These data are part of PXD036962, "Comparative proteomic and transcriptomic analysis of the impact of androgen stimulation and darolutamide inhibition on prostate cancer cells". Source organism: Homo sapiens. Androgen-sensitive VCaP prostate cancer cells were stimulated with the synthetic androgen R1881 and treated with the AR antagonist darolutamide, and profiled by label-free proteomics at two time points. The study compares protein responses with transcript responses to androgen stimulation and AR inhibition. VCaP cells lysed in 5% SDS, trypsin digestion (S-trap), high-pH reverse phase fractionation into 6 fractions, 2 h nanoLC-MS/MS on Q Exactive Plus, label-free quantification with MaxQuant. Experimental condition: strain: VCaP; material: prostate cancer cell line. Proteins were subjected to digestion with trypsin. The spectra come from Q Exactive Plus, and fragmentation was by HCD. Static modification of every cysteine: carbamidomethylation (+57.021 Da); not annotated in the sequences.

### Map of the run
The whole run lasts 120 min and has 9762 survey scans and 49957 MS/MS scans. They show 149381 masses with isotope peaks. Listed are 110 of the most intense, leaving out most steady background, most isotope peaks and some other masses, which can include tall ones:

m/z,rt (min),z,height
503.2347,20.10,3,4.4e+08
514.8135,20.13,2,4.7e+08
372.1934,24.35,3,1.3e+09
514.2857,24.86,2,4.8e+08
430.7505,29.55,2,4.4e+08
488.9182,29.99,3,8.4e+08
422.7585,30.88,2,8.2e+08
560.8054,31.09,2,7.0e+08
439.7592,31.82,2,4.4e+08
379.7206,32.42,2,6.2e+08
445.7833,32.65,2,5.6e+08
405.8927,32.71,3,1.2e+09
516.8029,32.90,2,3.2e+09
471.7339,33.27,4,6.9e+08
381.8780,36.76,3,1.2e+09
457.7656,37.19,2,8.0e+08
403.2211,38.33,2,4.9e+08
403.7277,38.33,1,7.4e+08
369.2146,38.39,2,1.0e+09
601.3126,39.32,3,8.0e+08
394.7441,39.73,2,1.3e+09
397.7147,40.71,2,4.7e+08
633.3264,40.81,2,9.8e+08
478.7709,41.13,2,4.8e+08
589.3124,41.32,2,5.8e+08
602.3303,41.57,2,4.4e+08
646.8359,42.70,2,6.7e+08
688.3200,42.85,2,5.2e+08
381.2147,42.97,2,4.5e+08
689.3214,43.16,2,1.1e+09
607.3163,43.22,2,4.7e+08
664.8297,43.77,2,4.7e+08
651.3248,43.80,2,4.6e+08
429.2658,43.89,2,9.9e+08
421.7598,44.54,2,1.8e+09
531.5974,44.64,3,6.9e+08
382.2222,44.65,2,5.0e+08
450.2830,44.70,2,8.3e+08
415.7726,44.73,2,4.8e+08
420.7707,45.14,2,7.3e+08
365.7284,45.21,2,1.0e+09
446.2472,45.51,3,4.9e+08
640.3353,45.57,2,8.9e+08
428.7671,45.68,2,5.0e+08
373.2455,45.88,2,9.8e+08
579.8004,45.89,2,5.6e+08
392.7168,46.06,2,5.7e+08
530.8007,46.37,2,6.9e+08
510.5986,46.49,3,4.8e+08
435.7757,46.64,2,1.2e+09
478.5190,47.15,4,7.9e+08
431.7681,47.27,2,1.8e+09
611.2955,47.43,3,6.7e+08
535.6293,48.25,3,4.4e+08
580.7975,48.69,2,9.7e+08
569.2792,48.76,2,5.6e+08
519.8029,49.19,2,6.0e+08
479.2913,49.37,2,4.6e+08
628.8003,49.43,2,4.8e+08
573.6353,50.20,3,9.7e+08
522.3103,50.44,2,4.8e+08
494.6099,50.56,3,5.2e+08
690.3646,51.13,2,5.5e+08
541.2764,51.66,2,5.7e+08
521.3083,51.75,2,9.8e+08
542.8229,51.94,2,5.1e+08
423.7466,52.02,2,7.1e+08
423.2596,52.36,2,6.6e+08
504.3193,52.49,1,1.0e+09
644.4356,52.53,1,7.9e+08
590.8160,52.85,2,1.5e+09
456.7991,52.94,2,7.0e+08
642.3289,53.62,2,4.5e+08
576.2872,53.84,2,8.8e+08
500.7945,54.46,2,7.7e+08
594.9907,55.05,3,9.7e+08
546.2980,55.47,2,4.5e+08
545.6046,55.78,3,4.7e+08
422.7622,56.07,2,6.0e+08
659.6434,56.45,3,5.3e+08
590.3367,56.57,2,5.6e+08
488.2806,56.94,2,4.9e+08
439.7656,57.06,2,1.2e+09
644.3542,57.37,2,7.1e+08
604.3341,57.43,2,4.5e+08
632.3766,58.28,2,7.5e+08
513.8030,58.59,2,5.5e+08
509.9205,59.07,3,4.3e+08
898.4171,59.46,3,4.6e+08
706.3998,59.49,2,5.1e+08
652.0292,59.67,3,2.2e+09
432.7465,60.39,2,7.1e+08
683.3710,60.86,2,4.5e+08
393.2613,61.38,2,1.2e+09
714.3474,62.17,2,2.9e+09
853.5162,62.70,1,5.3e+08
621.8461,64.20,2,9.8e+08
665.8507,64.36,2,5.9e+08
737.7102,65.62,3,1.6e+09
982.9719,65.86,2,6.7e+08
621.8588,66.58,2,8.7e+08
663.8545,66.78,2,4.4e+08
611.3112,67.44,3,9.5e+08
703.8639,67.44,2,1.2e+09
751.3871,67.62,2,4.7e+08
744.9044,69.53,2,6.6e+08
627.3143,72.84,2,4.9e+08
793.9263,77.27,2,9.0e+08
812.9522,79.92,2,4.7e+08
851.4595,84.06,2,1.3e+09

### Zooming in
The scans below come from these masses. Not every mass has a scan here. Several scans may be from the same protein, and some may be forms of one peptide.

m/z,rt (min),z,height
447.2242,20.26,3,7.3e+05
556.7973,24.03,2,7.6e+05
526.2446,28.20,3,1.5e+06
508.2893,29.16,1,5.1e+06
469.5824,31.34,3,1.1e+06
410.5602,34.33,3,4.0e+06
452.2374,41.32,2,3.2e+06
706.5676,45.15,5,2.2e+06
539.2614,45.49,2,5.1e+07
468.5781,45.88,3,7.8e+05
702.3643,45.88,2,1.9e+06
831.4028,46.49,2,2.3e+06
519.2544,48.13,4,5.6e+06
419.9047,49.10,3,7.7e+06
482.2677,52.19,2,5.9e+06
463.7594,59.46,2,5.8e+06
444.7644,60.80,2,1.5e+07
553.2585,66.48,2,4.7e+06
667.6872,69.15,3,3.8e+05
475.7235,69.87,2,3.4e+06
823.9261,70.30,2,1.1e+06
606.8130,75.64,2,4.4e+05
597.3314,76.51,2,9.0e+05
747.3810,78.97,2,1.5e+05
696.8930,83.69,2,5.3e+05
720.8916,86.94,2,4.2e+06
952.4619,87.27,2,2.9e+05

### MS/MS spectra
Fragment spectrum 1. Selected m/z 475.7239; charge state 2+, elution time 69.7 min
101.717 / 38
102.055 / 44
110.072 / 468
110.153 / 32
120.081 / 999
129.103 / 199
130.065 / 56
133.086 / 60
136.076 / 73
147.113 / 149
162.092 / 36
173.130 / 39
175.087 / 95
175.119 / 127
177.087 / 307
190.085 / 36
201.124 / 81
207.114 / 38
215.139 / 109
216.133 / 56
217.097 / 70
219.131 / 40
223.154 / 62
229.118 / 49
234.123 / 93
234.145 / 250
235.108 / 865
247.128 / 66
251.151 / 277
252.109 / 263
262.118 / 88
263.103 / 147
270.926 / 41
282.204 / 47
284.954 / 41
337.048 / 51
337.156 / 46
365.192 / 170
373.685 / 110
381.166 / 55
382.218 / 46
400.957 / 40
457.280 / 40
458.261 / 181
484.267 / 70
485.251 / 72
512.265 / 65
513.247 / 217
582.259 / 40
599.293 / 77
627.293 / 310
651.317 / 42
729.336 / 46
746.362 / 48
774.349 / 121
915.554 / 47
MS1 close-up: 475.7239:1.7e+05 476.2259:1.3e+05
Assignments:
* 177.087 = y2 +SA
* 263.103 = b2 +DF
* 513.247 = b4 +LH
* 627.293 = b5 +N
* 235.108 = a2
* 485.251 = a4
* 599.293 = a5
* 223.154 = int(LH-CO)
* 234.123 = int(NF-CO)
* 251.151 = int(LH)
* 252.109 = int(HN)
* 262.118 = int(NF)
* 365.192 = int(LHN)
* 512.265 = int(FLHN)
* 110.072 = H immonium
* 120.081 = F immonium
ID: DFLHNFSA 90%

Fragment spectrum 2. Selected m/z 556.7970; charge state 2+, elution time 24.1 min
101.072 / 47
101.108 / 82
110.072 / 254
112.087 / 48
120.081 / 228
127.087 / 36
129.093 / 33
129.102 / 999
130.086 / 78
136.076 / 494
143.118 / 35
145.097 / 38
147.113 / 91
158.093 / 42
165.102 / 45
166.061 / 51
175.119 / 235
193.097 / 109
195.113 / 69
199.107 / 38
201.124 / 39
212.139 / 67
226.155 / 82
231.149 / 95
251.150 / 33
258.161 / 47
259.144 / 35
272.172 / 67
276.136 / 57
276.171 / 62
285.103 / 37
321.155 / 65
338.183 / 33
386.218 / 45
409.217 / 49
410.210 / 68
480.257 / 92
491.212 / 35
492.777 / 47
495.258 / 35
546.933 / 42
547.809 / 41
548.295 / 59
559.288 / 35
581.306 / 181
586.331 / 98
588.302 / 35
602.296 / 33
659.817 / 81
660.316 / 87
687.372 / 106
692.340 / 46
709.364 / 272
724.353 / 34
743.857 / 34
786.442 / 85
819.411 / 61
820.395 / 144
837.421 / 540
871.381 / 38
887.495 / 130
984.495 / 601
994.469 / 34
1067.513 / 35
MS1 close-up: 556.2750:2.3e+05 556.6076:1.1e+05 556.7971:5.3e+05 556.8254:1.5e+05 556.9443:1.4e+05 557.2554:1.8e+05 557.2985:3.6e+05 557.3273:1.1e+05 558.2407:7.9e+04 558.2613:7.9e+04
Assignments:
* 175.119 = y1 +R
* 338.183 = y2 +Y
* 409.217 = y3 +A
* 480.257 = y4 +A
* 581.306 = y5 +T
* 709.364 = y6 +Q
* 837.421 = y7 +Q
* 984.495 = y8 +F
* 276.171 = b2 +KF
* 158.093 = y1-NH3
* 321.155 = y2-NH3
* 692.340 = y6-NH3
* 819.411 = y7-H2O
* 820.395 = y7-NH3
* 410.210 = y7-H2O 2+
* 258.161 = b2-H2O
* 259.144 = b2-NH3
* 386.218 = b3-H2O
* 101.108 = a1
* 276.136 = int(FQ)
* 101.072 = Q immonium
* 112.087 = R-NH3 immonium
* 120.081 = F immonium
* 136.076 = Y immonium
ID: KFQQTAAYR 99%

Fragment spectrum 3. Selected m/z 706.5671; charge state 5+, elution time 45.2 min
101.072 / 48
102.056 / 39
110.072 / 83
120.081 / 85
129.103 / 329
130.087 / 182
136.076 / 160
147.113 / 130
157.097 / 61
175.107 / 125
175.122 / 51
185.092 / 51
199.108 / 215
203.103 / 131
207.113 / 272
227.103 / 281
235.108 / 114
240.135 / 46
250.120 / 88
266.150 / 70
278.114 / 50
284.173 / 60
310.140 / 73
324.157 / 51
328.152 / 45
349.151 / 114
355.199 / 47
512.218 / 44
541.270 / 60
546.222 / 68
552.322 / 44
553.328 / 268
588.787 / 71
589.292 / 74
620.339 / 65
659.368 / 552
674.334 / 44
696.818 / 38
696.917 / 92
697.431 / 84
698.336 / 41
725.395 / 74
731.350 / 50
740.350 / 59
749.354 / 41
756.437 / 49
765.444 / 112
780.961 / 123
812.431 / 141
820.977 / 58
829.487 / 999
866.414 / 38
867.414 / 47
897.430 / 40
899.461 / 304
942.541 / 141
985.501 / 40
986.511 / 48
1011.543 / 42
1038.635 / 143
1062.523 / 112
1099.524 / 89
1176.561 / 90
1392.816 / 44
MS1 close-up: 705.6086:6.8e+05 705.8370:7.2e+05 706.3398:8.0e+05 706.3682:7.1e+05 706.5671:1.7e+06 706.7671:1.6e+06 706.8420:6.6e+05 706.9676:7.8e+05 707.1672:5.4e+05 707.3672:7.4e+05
Assignments:
* 147.113 = y1 +K
* 1038.635 = y9
* 1392.816 = y12 +PEK
* 696.917 = y12 2+
* 780.961 = y14 2+ +PA
* 829.487 = y15 2+ +P
* 553.328 = y15 3+
* 942.541 = y17 2+ +PE
* 203.103 = b2 +TT
* 1099.524 = b10
* 749.354 = b14 2+
* 129.103 = y1-H2O
* 130.087 = y1-NH3
* 820.977 = y15-NH3 2+
* 185.092 = b2-H2O
* 541.270 = b10-H2O 2+
* 740.350 = b14-H2O 2+
* 175.107 = a2
* 266.150 = int(PPA)
* 310.140 = int(TPE-H2O)
* 324.157 = int(PPE)
* 328.152 = int(TPE)
* 355.199 = int(EKP)
* 546.222 = int(PETAM[Oxidation])
* 620.339 = int(PPAPEK)
* 101.072 = Q immonium
* 102.056 = E immonium
ID: TTSEKPPEQTPETAM[Oxidation]PEPPAPEKPSLLRPVEK picked at isotope +1 90%

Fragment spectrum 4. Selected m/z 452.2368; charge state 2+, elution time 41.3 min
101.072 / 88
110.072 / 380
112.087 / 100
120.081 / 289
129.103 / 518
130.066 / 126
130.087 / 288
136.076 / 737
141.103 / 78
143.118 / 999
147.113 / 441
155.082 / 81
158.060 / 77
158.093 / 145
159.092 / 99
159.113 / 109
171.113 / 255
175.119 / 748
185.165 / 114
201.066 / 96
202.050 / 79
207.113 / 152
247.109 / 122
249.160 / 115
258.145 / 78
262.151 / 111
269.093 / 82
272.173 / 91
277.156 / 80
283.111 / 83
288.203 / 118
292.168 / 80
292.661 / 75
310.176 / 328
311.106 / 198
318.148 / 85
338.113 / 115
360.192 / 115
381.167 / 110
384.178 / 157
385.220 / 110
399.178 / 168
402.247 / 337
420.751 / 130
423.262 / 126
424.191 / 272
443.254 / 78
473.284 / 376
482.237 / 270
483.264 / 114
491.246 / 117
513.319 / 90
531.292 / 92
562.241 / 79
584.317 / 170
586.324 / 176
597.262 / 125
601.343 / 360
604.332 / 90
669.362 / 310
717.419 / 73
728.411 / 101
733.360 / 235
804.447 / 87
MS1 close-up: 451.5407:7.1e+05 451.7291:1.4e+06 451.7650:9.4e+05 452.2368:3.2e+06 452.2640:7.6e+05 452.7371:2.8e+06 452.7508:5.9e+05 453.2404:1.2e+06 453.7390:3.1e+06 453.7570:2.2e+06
Assignments:
* 147.113 = y1 +K
* 310.176 = y2 +Y
* 423.262 = y3 +L
* 586.324 = y4 +Y
* 733.360 = y5 +M[Oxidation]
* 171.113 = b2 +AV
* 318.148 = b3 +M[Oxidation]
* 129.103 = y1-H2O
* 130.087 = y1-NH3
* 292.168 = y2-H2O
* 669.362 = y5-CH4SO
* 143.118 = a2
* 424.191 = int(M[Oxidation]YL)
* 136.076 = Y immonium
ID: AVM[Oxidation]YLYK 99%

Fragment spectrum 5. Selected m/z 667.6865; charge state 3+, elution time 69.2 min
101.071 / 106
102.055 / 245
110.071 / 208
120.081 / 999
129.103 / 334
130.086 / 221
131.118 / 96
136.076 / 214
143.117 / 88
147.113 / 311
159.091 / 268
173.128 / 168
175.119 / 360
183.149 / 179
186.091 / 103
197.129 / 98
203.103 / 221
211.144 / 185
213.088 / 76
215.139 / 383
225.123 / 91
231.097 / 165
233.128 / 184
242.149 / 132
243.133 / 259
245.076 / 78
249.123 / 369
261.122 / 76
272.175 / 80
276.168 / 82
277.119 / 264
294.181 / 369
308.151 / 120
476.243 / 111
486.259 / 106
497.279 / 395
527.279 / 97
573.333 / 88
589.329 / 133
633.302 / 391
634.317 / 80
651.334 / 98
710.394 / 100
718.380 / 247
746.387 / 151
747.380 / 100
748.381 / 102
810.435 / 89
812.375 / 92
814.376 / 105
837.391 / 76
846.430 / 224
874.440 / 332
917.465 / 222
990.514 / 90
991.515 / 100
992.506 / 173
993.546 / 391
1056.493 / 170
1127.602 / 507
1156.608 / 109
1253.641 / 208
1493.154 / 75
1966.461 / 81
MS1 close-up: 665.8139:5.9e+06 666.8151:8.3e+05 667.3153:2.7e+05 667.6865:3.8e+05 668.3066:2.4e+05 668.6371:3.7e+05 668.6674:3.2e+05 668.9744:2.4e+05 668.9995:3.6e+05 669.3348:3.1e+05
Assignments:
* 175.119 = y1 +R
* 276.168 = y2 +T
* 476.243 = y4 +EA
* 589.329 = y5 +L
* 718.380 = y6 +E
* 846.430 = y7 +Q
* 917.465 = y8 +A
* 1127.602 = y10 +PL
* 486.259 = b4
* 633.302 = b5 +M[Oxidation]
* 746.387 = b6 +L
* 874.440 = b7 +Q
* 308.151 = b5-H2O 2+
* 101.071 = Q immonium
* 102.055 = E immonium
ID: RLESM[Oxidation]LQPLAQELEATR 99%

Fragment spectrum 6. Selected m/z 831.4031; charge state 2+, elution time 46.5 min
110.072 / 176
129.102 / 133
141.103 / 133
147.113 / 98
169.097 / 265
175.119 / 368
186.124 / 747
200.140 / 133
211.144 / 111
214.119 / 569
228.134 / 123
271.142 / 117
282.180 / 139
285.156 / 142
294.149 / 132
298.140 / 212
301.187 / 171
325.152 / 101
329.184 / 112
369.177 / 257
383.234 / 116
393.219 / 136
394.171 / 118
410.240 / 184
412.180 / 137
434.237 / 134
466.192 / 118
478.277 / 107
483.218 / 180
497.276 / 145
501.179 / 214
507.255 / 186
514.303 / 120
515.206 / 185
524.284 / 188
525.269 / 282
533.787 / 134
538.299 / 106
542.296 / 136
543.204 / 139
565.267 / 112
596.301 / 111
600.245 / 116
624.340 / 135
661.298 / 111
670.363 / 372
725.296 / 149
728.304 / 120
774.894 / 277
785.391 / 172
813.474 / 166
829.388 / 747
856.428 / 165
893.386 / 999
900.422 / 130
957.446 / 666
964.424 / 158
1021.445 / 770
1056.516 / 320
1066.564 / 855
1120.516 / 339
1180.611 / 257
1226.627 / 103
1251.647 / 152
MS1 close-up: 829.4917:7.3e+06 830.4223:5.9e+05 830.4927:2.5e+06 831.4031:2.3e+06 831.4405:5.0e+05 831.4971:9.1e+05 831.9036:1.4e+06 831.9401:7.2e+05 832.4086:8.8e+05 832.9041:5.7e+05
Assignments:
* 147.113 = y1 +K
* 294.149 = y2 +M[Oxidation]
* 393.219 = y3 +V
* 565.267 = y5 +GD
* 725.296 = y6 +C
* 893.386 = y8 +PA
* 964.424 = y9 +A
* 1021.445 = y10 +G
* 1120.516 = y11 +V
* 214.119 = b2 +NV
* 271.142 = b3 +G
* 542.296 = b6 +TGL
* 129.102 = y1-H2O
* 661.298 = y6-CH4SO
* 829.388 = y8-CH4SO
* 900.422 = y9-CH4SO
* 957.446 = y10-CH4SO
* 1056.516 = y11-CH4SO
* 1226.627 = y13-CH4SO
* 412.180 = b5-NH3
* 524.284 = b6-H2O
* 525.269 = b6-NH3
* 624.340 = b7-NH3
* 186.124 = a2
* 514.303 = a6
* 228.134 = int(VGA)
* 329.184 = int(GTGL)
* 501.179 = int(PACGD)
* 600.245 = int(PACGDV)
ID: NVGTGLVGAPACGDVM[Oxidation]K 99%
Another precursor seems to contribute: IPAEANPLADHVSATR (2+), giving y1 175.119, b2 211.144, b3 282.180, y4 434.237, b6 596.301, y6 670.363, y7 785.391, y8 856.428, y10 1066.564, y11 1180.611, y12 1251.647

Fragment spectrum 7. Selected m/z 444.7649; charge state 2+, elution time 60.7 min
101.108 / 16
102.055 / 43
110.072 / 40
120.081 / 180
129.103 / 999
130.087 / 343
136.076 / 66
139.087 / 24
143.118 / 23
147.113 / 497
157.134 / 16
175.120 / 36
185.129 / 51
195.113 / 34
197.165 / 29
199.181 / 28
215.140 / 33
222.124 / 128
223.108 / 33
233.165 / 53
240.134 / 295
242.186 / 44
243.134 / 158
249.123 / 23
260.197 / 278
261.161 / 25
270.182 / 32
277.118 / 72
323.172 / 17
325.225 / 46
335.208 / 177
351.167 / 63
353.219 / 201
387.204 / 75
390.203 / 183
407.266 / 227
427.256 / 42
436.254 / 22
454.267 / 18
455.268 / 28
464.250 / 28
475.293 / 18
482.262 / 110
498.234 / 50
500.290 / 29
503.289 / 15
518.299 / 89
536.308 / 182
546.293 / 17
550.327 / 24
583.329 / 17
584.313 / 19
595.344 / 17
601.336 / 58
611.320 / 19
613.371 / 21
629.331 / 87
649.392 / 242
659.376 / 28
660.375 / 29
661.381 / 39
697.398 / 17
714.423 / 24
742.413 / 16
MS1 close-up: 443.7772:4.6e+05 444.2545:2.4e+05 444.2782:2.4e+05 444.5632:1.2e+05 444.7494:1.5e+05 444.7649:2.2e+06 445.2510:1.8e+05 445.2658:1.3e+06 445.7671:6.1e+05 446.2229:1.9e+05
Assignments:
* 147.113 = y1 +K
* 260.197 = y2 +L
* 407.266 = y3 +F
* 536.308 = y4 +E
* 649.392 = y5 +L
* 240.134 = b2 +[Gln->pyro-Glu]-QK
* 353.219 = b3 +L
* 482.262 = b4 +E
* 629.331 = b5 +F
* 742.413 = b6 +L
* 129.103 = y1-H2O
* 130.087 = y1-NH3
* 242.186 = y2-H2O
* 518.299 = y4-H2O
* 222.124 = b2-H2O
* 223.108 = b2-NH3
* 335.208 = b3-H2O
* 464.250 = b4-H2O
* 611.320 = b5-H2O
* 325.225 = a3
* 454.267 = a4
* 601.336 = a5
* 714.423 = a6
* 436.254 = precursor-NH3 2+
* 215.140 = int(LE-CO)
* 233.165 = int(FL-CO)
* 243.134 = int(LE)
* 249.123 = int(EF-CO)
* 261.161 = int(FL)
* 277.118 = int(EF)
* 390.203 = int(LEF)
* 503.289 = int(LEFL)
* 101.108 = K immonium
* 102.055 = E immonium
* 120.081 = F immonium
ID: [Gln->pyro-Glu]-QKLEFLK 99%

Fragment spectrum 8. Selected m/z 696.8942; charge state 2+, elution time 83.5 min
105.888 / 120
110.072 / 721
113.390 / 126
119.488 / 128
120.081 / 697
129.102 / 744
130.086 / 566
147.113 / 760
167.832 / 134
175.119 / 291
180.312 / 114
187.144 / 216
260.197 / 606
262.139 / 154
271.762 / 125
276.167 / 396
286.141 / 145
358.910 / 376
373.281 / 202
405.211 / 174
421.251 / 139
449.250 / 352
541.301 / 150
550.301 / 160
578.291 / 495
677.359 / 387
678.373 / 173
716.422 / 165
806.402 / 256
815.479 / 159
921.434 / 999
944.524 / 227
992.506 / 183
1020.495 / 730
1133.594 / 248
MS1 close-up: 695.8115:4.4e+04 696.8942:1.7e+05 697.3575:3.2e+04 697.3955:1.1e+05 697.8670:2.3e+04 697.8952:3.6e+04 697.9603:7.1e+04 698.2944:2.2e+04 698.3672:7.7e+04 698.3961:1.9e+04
Assignments:
* 147.113 = y1 +K
* 260.197 = y2 +I
* 373.281 = y3 +I
* 716.422 = y6 +EDV
* 815.479 = y7 +V
* 944.524 = y8 +E
* 541.301 = y9 2+ +H
* 449.250 = b4
* 578.291 = b5 +E
* 677.359 = b6 +V
* 806.402 = b7 +E
* 921.434 = b8 +D
* 1020.495 = b9 +V
* 1133.594 = b10 +I
* 129.102 = y1-H2O
* 130.086 = y1-NH3
* 550.301 = a5
* 992.506 = a9
* 110.072 = H immonium
ID: [Formyl]-LLGHEVEDVIIK 90%

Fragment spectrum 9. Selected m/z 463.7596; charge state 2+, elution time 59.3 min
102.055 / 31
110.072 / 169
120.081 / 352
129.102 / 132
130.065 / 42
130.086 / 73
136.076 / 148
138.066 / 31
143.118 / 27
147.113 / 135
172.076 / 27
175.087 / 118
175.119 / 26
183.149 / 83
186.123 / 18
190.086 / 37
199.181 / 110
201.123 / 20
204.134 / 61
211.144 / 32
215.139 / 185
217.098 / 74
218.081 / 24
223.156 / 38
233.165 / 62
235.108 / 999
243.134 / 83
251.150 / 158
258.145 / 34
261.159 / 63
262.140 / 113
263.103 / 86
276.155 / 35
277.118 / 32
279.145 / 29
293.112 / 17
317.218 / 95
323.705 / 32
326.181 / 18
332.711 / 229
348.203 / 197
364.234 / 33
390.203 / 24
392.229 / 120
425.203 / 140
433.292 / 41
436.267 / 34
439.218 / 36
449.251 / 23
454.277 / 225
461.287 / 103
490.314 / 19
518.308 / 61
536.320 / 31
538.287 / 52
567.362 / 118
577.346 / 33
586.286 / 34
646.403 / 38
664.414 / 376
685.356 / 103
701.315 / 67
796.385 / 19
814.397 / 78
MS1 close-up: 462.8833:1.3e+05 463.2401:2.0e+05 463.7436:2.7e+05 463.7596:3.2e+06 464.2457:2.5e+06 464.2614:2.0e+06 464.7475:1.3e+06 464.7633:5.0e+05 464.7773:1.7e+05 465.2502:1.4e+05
Assignments:
* 147.113 = y1 +K
* 204.134 = y2 +G
* 317.218 = y3 +L
* 454.277 = y4 +H
* 567.362 = y5 +L
* 664.414 = y6 +P
* 332.711 = y6 2+
* 263.103 = b2 +DF
* 129.102 = y1-H2O
* 130.086 = y1-NH3
* 186.123 = y2-H2O
* 436.267 = y4-H2O
* 235.108 = a2
* 183.149 = int(PL-CO)
* 211.144 = int(PL)
* 223.156 = int(LH-CO)
* 251.150 = int(LH)
* 348.203 = int(PLH)
* 364.234 = int(LHL)
* 461.287 = int(PLHL)
* 518.308 = int(PLHLG)
* 110.072 = H immonium
* 120.081 = F immonium
ID: DFPLHLGK 99%

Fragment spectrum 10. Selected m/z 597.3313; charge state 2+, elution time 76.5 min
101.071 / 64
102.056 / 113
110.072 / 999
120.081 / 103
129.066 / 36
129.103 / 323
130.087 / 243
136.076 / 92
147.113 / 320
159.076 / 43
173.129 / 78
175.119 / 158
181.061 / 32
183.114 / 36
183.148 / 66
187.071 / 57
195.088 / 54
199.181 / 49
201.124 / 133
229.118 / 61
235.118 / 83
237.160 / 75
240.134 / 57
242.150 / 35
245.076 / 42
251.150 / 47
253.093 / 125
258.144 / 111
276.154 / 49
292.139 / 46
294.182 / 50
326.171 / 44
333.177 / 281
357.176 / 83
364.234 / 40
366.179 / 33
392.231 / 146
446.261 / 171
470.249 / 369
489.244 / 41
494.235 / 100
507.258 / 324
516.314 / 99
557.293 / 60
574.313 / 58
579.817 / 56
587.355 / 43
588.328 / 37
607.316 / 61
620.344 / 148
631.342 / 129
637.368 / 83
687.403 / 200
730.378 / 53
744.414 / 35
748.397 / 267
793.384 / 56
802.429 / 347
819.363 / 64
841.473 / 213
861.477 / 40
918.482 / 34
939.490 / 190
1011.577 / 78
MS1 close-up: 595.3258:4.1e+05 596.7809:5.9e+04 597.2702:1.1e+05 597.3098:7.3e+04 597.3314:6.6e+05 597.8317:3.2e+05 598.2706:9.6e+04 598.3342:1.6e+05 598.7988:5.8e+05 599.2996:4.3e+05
Assignments:
* 147.113 = y1 +K
* 276.154 = y2 +E
* 333.177 = y3 +G
* 446.261 = y4 +I
* 574.313 = y5 +Q
* 687.403 = y6 +L
* 802.429 = y7 +D
* 939.490 = y8 +H
* 470.249 = y8 2+
* 392.231 = b3 +[Formyl]-LLH
* 507.258 = b4 +D
* 620.344 = b5 +L
* 748.397 = b6 +Q
* 861.477 = b7 +I
* 129.103 = y1-H2O
* 130.087 = y1-NH3
* 258.144 = y2-H2O
* 557.293 = y5-NH3
* 237.160 = b2-H2O
* 489.244 = b4-H2O
* 730.378 = b6-H2O
* 364.234 = a3
* 588.328 = precursor-H2O 2+
* 159.076 = int(GE-CO)
* 187.071 = int(GE)
* 201.124 = int(DL-CO)
* 229.118 = int(DL)
* 242.150 = int(LQ)
* 251.150 = int(LH)
* 253.093 = int(HD)
* 357.176 = int(DLQ)
* 366.179 = int(LHD)
* 494.235 = int(HDLQ)
* 101.071 = Q immonium
* 102.056 = E immonium
* 110.072 = H immonium
ID: [Formyl]-LLHDLQIGEK 85%

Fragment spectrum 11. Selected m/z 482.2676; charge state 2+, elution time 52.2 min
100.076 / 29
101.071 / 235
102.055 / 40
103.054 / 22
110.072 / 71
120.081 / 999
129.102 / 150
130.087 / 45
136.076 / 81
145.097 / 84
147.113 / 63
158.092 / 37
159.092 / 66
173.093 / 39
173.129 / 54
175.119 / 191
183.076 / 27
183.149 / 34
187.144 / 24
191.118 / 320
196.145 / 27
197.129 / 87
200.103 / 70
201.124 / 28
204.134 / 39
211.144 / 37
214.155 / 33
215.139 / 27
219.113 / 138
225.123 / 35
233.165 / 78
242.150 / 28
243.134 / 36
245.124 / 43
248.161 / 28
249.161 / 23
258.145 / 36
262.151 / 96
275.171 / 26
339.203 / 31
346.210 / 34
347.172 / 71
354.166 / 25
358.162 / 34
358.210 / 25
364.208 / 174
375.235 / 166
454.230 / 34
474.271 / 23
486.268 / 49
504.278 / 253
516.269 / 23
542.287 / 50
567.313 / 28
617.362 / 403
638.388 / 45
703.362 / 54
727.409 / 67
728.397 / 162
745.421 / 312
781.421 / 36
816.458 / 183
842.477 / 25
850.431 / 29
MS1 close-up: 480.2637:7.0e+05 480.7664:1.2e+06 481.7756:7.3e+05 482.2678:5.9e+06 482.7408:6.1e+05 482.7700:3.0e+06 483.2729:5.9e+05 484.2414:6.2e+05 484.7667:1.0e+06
Assignments:
* 175.119 = y1 +R
* 262.151 = y2 +S
* 375.235 = y3 +L
* 504.278 = y4 +E
* 617.362 = y5 +L
* 745.421 = y6 +Q
* 816.458 = y7 +A
* 219.113 = b2 +FA
* 347.172 = b3 +Q
* 158.092 = y1-NH3
* 245.124 = y2-NH3
* 358.210 = y3-NH3
* 486.268 = y4-H2O
* 727.409 = y6-H2O
* 728.397 = y6-NH3
* 364.208 = y6-H2O 2+
* 191.118 = a2
* 173.129 = int(LS-CO)
* 200.103 = int(AQ)
* 201.124 = int(LS)
* 214.155 = int(QL-CO)
* 215.139 = int(LE-CO)
* 225.123 = int(LE-H2O)
* 242.150 = int(QL)
* 243.134 = int(LE)
* 101.071 = Q immonium
* 102.055 = E immonium
* 120.081 = F immonium
ID: FAQLELSR 99%

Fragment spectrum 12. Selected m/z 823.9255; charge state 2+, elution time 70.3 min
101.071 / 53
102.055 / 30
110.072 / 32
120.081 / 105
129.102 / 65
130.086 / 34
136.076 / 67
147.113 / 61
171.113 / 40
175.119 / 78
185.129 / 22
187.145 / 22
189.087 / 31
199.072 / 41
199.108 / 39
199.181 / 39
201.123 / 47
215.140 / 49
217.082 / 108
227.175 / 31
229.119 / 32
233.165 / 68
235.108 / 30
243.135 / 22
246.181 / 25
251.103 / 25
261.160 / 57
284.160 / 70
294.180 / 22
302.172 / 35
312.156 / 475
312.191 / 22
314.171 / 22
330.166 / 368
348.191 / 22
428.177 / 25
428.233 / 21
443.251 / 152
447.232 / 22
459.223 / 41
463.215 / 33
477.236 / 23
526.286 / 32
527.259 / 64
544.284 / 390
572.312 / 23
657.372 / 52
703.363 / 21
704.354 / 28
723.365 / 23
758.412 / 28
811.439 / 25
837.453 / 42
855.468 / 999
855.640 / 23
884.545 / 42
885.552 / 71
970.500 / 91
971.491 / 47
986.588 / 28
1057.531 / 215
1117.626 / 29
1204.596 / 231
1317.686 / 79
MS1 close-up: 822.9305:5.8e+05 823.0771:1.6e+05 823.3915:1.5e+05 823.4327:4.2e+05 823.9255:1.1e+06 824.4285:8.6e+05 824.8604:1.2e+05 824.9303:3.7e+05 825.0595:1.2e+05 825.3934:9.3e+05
Assignments:
* 175.119 = y1 +R
* 447.232 = y4 +SGQ
* 544.284 = y5 +P
* 657.372 = y6 +L
* 758.412 = y7 +T
* 855.468 = y8 +P
* 970.500 = y9 +D
* 1057.531 = y10 +S
* 1204.596 = y11 +F
* 1317.686 = y12 +L
* 217.082 = b2 +DT
* 330.166 = b3 +I
* 443.251 = b4 +L
* 527.259 = y5-NH3
* 837.453 = y8-H2O
* 477.236 = y9-NH3 2+
* 199.072 = b2-H2O
* 312.156 = b3-H2O
* 572.312 = b5-H2O
* 189.087 = a2
* 302.172 = a3
* 171.113 = int(PT-CO)
* 187.145 = int(TI-CO)
* 199.108 = int(PT)
* 199.181 = int(IL-CO)
* 215.140 = int(TI)
* 227.175 = int(IL)
* 233.165 = int(LF-CO)
* 235.108 = int(FS)
* 261.160 = int(LF)
* 294.180 = int(PTL-H2O)
* 312.191 = int(PTL)
* 348.191 = int(LFS)
* 101.071 = Q immonium
* 120.081 = F immonium
ID: DTILFSDPTLPSGQR 99%

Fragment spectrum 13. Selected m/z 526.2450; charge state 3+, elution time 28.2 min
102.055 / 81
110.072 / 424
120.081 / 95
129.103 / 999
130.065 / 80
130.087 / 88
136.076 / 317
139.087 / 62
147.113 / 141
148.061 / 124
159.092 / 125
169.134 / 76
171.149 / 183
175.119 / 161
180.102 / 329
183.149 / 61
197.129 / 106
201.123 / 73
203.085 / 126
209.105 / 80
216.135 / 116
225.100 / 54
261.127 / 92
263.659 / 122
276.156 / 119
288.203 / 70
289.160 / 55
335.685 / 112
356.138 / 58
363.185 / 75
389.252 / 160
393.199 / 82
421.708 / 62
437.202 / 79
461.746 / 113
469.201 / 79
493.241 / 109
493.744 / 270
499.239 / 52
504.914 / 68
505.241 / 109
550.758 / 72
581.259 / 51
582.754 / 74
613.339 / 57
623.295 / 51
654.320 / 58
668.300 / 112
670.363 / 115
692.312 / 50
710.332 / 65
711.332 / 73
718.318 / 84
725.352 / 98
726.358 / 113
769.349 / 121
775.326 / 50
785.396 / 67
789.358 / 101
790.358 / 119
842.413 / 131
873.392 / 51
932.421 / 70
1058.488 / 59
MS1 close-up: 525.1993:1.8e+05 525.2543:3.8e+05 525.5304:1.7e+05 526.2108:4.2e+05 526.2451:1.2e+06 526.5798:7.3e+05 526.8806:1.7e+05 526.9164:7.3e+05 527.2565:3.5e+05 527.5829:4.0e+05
Assignments:
* 175.119 = y1 +R
* 288.203 = y2 +I
* 389.252 = y3 +T
* 263.659 = y4 2+ +H
* 613.339 = y5 +S
* 670.363 = y6 +G
* 335.685 = y6 2+
* 785.396 = y7 +N[Deamidated]
* 393.199 = y7 2+
* 842.413 = y8 +G
* 421.708 = y8 2+
* 1058.488 = y10 +SE
* 504.914 = precursor-CH4SO 3+
* 102.055 = E immonium
* 110.072 = H immonium
* 159.092 = W immonium
ID: KGM[Oxidation]WSEGN[Deamidated]GSHTIR 90%; KGMW[Oxidation]SEGN[Deamidated]GSHTIR 5%

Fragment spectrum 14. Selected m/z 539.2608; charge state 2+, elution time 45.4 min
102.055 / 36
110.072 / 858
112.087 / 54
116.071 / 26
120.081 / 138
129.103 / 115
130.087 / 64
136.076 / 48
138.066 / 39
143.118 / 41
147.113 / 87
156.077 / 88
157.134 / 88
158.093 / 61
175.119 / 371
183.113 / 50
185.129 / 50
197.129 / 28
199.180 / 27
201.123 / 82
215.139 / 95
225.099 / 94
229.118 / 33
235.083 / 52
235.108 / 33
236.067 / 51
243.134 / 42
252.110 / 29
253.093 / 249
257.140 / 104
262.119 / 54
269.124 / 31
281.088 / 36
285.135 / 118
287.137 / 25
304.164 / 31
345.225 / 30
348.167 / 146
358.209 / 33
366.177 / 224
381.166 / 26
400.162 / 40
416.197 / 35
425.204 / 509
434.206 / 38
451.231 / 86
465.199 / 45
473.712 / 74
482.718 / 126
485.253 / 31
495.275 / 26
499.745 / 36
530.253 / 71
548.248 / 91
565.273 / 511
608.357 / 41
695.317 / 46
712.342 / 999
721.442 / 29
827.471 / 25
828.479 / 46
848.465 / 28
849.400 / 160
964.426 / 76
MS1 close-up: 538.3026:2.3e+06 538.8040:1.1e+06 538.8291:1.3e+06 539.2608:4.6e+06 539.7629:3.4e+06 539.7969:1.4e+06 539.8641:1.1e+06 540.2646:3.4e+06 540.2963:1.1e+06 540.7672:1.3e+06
Assignments:
* 175.119 = y1 +R
* 304.164 = y2 +E
* 451.231 = y3 +F
* 565.273 = y4 +N
* 712.342 = y5 +F
* 849.400 = y6 +H
* 425.204 = y6 2+
* 964.426 = y7 +D
* 482.718 = y7 2+
* 229.118 = b2 +LD
* 366.177 = b3 +H
* 158.093 = y1-NH3
* 287.137 = y2-NH3
* 434.206 = y3-NH3
* 548.248 = y4-NH3
* 695.317 = y5-NH3
* 416.197 = y6-H2O 2+
* 473.712 = y7-H2O 2+
* 348.167 = b3-H2O
* 201.123 = a2
* 530.253 = precursor-H2O 2+
* 225.099 = int(DH-CO)
* 253.093 = int(DH)
* 257.140 = int(HF-CO)
* 262.119 = int(FN)
* 285.135 = int(HF)
* 400.162 = int(DHF)
* 102.055 = E immonium
* 110.072 = H immonium
* 112.087 = R-NH3 immonium
* 120.081 = F immonium
ID: LDHFNFER 99%

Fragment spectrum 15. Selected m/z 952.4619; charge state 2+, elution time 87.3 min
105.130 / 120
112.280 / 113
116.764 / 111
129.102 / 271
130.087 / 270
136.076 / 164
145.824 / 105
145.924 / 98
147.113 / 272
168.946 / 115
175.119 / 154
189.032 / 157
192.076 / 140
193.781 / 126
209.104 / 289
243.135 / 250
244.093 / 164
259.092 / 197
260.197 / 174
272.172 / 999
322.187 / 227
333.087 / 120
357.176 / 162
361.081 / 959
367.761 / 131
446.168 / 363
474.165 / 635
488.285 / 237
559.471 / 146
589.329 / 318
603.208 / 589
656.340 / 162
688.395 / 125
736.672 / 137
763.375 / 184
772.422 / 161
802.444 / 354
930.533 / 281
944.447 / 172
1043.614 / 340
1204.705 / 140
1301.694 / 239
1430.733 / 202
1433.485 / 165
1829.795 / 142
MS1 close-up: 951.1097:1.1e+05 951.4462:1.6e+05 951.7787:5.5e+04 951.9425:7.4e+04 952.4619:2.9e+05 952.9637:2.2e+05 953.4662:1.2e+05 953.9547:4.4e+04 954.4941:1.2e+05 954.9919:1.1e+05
Assignments:
* 147.113 = y1 +K
* 260.197 = y2 +L
* 488.285 = y4 +NN
* 589.329 = y5 +T
* 688.395 = y6 +V
* 802.444 = y7 +N
* 930.533 = y8 +K
* 1043.614 = y9 +L
* 1301.694 = y11 +EE
* 1430.733 = y12 +E
* 772.422 = y13 2+ +L
* 189.032 = b1 +[Formyl]-C
* 361.081 = b3 +GD
* 474.165 = b4 +L
* 603.208 = b5 +E
* 129.102 = y1-H2O
* 130.087 = y1-NH3
* 333.087 = a3
* 446.168 = a4
* 243.135 = int(LE)
* 259.092 = int(EE)
ID: [Formyl]-CGDLEEELKNVTNNLK 90%

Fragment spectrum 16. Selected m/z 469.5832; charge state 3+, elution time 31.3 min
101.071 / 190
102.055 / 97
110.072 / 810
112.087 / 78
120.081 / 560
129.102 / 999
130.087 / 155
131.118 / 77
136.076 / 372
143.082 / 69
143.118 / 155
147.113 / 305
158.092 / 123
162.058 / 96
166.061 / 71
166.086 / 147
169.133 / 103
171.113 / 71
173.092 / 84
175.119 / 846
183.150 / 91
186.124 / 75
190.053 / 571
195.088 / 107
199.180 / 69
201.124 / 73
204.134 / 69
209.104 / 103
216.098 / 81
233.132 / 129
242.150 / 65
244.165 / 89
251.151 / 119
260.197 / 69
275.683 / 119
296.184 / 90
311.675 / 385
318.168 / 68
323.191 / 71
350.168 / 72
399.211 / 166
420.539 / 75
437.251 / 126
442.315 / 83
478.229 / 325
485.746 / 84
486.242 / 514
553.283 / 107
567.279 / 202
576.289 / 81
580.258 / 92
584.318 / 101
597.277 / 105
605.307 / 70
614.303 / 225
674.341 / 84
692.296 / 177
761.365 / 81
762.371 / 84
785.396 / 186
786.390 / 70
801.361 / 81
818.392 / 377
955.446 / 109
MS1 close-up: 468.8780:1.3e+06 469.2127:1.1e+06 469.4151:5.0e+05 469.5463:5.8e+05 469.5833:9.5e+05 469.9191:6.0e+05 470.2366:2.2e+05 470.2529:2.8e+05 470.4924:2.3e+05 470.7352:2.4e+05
Assignments:
* 175.119 = y1 +R
* 437.251 = y3 +YV
* 584.318 = y4 +F
* 785.396 = y6 +NS
* 311.675 = b5 2+
* 485.746 = b8 2+ +NSF
* 567.279 = b9 2+ +Y
* 158.092 = y1-NH3
* 296.184 = b2-NH3
* 112.087 = R-NH3 immonium
* 120.081 = F immonium
* 136.076 = Y immonium
ID: RRPPDNSFYVR 99%

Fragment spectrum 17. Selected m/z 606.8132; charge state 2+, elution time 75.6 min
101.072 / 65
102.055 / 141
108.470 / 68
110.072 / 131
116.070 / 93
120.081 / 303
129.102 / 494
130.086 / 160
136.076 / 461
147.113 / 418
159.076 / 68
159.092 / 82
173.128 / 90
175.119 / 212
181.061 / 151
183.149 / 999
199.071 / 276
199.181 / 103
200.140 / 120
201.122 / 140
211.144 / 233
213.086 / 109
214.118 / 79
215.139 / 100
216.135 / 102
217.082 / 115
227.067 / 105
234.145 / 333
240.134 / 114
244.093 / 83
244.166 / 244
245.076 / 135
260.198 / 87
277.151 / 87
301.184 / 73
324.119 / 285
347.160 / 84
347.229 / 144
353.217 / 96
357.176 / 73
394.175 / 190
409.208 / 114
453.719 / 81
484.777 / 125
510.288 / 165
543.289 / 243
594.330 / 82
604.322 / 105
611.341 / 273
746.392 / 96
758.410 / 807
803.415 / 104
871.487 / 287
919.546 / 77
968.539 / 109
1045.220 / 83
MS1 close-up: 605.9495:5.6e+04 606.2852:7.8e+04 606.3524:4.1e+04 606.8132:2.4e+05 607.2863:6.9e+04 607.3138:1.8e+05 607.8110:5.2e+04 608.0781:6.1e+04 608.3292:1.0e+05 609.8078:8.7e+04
Assignments:
* 147.113 = y1 +K
* 234.145 = y2 +S
* 347.229 = y3 +L
* 510.288 = y4 +Y
* 611.341 = y5 +T
* 758.410 = y6 +F
* 871.487 = y7 +I
* 968.539 = y8 +P
* 484.777 = y8 2+
* 245.076 = b2 +ED
* 129.102 = y1-H2O
* 130.086 = y1-NH3
* 216.135 = y2-H2O
* 227.067 = b2-H2O
* 324.119 = b3-H2O
* 102.055 = a1
* 217.082 = a2
* 173.128 = int(LS-CO)
* 183.149 = int(PI-CO)
* 201.122 = int(LS)
* 211.144 = int(PI)
* 213.086 = int(DP)
* 120.081 = F immonium
* 136.076 = Y immonium
ID: EDPIFTYLSK 99%

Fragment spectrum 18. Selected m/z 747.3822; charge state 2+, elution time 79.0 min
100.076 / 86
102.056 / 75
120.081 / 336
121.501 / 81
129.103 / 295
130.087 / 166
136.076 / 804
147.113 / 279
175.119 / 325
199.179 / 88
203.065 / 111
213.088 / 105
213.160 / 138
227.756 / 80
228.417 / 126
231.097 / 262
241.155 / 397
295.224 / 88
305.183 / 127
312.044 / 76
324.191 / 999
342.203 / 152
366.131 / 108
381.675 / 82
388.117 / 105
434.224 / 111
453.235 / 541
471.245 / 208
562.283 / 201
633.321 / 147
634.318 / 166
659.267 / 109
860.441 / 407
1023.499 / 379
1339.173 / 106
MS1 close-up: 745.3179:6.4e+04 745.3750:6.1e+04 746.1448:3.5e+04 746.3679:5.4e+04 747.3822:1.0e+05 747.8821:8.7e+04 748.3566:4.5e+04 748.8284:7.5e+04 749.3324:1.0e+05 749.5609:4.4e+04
Assignments:
* 147.113 = y1 +K
* 305.183 = y3 +SA
* 434.224 = y4 +E
* 562.283 = y5 +Q
* 633.321 = y6 +A
* 860.441 = y8 +LN
* 241.155 = b2 +[Formyl]-VI
* 342.203 = b3 +T
* 471.245 = b4 +E
* 129.103 = y1-H2O
* 130.087 = y1-NH3
* 324.191 = b3-H2O
* 453.235 = b4-H2O
* 100.076 = a1
* 213.160 = a2
* 213.088 = int(TE-H2O)
* 231.097 = int(TE)
* 102.056 = E immonium
* 136.076 = Y immonium
ID: [Formyl]-VITEYLNAQESAK 90%

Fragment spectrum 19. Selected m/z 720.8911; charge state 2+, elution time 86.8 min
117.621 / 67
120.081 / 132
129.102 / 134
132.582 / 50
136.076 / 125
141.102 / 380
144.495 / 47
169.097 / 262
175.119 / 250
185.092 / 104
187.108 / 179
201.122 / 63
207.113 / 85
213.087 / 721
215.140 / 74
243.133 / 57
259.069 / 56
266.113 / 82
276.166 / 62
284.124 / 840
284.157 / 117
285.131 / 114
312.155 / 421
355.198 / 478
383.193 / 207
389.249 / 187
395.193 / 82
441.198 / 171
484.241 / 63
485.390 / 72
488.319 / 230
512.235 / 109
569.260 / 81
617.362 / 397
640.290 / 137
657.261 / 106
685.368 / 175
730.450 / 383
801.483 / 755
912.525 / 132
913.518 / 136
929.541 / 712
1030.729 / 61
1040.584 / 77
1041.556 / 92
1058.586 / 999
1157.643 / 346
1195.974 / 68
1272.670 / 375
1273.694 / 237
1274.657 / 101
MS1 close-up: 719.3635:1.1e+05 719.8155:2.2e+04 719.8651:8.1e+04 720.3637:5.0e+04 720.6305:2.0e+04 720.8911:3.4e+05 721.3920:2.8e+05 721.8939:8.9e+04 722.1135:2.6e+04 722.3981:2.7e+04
Assignments:
* 175.119 = y1 +R
* 276.166 = y2 +T
* 389.249 = y3 +L
* 488.319 = y4 +V
* 617.362 = y5 +E
* 730.450 = y6 +I
* 801.483 = y7 +A
* 929.541 = y8 +Q
* 1058.586 = y9 +E
* 1157.643 = y10 +V
* 1272.670 = y11 +D
* 685.368 = y12 2+ +P
* 169.097 = b2 +AP
* 284.124 = b3 +D
* 383.193 = b4 +V
* 512.235 = b5 +E
* 640.290 = b6 +Q
* 912.525 = y8-NH3
* 1040.584 = y9-H2O
* 1041.556 = y9-NH3
* 266.113 = b3-H2O
* 141.102 = a2
* 355.198 = a4
* 484.241 = a5
* 185.092 = int(PD-CO)
* 213.087 = int(PD)
* 215.140 = int(LT)
* 243.133 = int(IE)
* 312.155 = int(PDV)
* 441.198 = int(PDVE)
* 569.260 = int(PDVEQ)
ID: APDVEQAIEVLTR 99%

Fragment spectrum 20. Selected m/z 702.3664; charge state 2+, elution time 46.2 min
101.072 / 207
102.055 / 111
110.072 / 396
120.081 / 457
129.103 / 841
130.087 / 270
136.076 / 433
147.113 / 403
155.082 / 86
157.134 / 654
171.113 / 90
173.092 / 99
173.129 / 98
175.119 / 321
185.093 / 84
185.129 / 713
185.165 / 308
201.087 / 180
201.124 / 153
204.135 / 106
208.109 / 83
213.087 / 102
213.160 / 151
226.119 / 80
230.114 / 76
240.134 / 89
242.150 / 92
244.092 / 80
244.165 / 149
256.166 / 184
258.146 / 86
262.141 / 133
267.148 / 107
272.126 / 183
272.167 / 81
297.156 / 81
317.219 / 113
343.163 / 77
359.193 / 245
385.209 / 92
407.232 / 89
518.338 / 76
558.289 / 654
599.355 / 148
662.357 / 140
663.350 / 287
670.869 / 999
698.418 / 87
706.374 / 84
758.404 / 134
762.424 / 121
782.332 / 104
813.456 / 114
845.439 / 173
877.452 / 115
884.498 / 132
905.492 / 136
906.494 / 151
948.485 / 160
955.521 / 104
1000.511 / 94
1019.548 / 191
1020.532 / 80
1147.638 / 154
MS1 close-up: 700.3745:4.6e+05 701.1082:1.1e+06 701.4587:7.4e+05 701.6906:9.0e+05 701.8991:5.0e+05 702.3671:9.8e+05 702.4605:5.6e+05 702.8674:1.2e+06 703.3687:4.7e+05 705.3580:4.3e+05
Assignments:
* 147.113 = y1 +K
* 407.232 = y3 +M[Oxidation]I
* 663.350 = y6 +GAQ
* 762.424 = y7 +V
* 877.452 = y8 +D
* 948.485 = y9 +A
* 185.129 = b2 +AL
* 256.166 = b3 +A
* 385.209 = b4 +E
* 129.103 = y1-H2O
* 130.087 = y1-NH3
* 599.355 = y6-CH4SO
* 698.418 = y7-CH4SO
* 955.521 = y10-CH4SO
* 157.134 = a2
* 272.126 = int(AEA)
* 343.163 = int(AEAA)
* 101.072 = Q immonium
* 102.055 = E immonium
ID: ALAEAADVGAQM[Oxidation]IK 99%

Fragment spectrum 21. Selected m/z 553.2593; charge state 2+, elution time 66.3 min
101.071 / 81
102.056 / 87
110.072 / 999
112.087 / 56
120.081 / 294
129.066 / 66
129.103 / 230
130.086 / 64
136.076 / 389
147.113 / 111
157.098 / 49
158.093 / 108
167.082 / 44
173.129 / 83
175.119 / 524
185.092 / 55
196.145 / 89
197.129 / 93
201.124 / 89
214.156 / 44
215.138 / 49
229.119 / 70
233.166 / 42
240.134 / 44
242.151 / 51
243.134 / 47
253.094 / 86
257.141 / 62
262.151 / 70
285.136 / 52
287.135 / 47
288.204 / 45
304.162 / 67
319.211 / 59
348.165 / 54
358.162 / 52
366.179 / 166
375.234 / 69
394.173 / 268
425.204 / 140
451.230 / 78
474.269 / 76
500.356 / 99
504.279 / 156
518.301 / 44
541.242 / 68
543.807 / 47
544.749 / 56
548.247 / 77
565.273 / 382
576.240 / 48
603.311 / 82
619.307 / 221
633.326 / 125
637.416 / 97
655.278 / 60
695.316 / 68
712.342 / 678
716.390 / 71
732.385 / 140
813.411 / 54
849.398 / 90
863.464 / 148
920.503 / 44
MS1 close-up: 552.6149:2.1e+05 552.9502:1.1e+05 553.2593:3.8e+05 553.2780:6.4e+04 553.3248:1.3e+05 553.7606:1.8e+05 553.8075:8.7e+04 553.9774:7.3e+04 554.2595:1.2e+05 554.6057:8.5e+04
Relative to scan 14, the neutral mass is about 28.00 Da heavier. Shared peaks include that scan's y1, y2, y3, y4, y5, y6 and y6 2+. Moved by the same mass: that scan's b3 to 394.173.
Assignments:
* 175.119 = y1 +R
* 304.162 = y2 +E
* 451.230 = y3 +F
* 565.273 = y4 +N
* 712.342 = y5 +F
* 849.398 = y6 +H
* 425.204 = y6 2+
* 394.173 = b3 +[Formyl]-LDH
* 541.242 = b4 +F
* 655.278 = b5 +N
* 158.093 = y1-NH3
* 287.135 = y2-NH3
* 548.247 = y4-NH3
* 695.316 = y5-NH3
* 348.165 = y5-NH3 2+
* 229.119 = a2
* 366.179 = a3
* 544.749 = precursor-NH3 2+
* 253.094 = int(DH)
* 257.141 = int(HF-CO)
* 285.136 = int(HF)
* 102.056 = E immonium
* 110.072 = H immonium
* 112.087 = R-NH3 immonium
* 120.081 = F immonium
ID: [Formyl]-LDHFNFER 90%

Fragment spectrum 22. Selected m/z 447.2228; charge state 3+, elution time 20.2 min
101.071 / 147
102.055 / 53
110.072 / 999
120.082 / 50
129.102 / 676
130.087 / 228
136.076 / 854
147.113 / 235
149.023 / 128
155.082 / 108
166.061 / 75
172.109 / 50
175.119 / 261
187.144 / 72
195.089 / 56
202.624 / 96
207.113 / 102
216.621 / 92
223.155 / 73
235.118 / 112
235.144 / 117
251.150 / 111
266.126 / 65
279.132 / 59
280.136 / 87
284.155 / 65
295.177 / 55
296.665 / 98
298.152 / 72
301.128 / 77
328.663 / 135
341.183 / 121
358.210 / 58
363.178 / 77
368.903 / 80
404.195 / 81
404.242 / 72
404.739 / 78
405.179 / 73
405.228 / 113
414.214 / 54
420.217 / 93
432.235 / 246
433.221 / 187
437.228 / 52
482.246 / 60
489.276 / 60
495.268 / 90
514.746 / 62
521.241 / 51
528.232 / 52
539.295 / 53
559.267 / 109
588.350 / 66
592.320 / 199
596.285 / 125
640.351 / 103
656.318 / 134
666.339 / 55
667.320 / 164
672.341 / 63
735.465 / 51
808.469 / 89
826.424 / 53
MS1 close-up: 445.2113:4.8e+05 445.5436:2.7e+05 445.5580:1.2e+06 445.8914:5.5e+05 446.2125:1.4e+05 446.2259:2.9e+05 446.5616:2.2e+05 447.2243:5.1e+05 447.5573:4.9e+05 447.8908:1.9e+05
Assignments:
* 147.113 = y1 +K
* 559.267 = y4 +HQM[Oxidation]
* 280.136 = y4 2+
* 656.318 = y5 +P
* 328.663 = y5 2+
* 129.102 = y1-H2O
* 130.087 = y1-NH3
* 358.210 = y3-CH4SO
* 404.195 = y3-H2O
* 405.179 = y3-NH3
* 495.268 = y4-CH4SO
* 592.320 = y5-CH4SO
* 296.665 = y5-CH4SO 2+
* 826.424 = y7-CH4SO
* 295.177 = b3-H2O
* 432.235 = b4-H2O
* 433.221 = b4-NH3
* 216.621 = b4-H2O 2+
* 596.285 = b5-NH3
* 298.152 = b5-H2O 2+
* 666.339 = b6-H2O
* 667.320 = b6-NH3
* 101.071 = a1
* 172.109 = a2
* 223.155 = int(LH-CO)
* 235.118 = int(PH)
* 251.150 = int(LH)
* 266.126 = int(HQ)
* 301.128 = int(HY)
* 363.178 = int(PHQ)
* 414.214 = int(LHY)
* 110.072 = H immonium
* 136.076 = Y immonium
ID: QALHYAPHQM[Oxidation]K 90%

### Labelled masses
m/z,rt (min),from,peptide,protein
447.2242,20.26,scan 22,QALHYAPHQM[Oxidation]K,TTC17
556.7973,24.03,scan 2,KFQQTAAYR,LZTFL1
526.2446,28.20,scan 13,KGM[Oxidation]WSEGN[Deamidated]GSHTIR (site uncertain),SND1
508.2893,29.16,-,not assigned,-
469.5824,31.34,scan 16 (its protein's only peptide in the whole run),RRPPDNSFYVR,UBE2W (rests on one peptide)
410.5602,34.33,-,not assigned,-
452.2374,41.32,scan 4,AVM[Oxidation]YLYK,IWS1
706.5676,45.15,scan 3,TTSEKPPEQTPETAM[Oxidation]PEPPAPEKPSLLRPVEK picked at isotope +1,PRR12
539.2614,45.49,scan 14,LDHFNFER,DPP7
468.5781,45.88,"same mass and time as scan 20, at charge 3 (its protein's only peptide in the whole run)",ALAEAADVGAQM[Oxidation]IK,TUT1 (rests on one peptide)
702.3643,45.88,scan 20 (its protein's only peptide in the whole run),ALAEAADVGAQM[Oxidation]IK,TUT1 (rests on one peptide)
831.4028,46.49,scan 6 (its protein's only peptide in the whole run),NVGTGLVGAPACGDVM[Oxidation]K,ISCU (rests on one peptide)
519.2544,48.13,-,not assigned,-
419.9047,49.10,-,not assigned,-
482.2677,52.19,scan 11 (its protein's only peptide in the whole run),FAQLELSR,PRMT6 (rests on one peptide)
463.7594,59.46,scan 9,DFPLHLGK,MDC1
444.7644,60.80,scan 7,[Gln->pyro-Glu]-QKLEFLK,TM9SF2
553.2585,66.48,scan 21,[Formyl]-LDHFNFER,DPP7
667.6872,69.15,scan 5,RLESM[Oxidation]LQPLAQELEATR,FYCO1
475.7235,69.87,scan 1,DFLHNFSA,GDPD1
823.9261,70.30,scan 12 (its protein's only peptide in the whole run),DTILFSDPTLPSGQR,CCDC149 (rests on one peptide)
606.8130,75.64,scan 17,EDPIFTYLSK,TTC17
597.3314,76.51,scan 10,[Formyl]-LLHDLQIGEK,RBM25
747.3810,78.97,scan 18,[Formyl]-VITEYLNAQESAK,SND1
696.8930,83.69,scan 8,[Formyl]-LLGHEVEDVIIK,UPF1
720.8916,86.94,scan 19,APDVEQAIEVLTR,CUX1
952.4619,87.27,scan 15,[Formyl]-CGDLEEELKNVTNNLK,TPM4

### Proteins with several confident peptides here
- Scans 13 and 18: 2 peptides of Staphylococcal nuclease domain-containing protein 1 (SND1, Q7KZF4). These scans cover residues 161-174 and 874-886 of its 910 residues.
- Scans 17 and 22: 2 peptides of Tetratricopeptide repeat protein 17 (TTC17, Q96AE7). These scans cover residues 193-202 and 1040-1050 of its 1141 residues.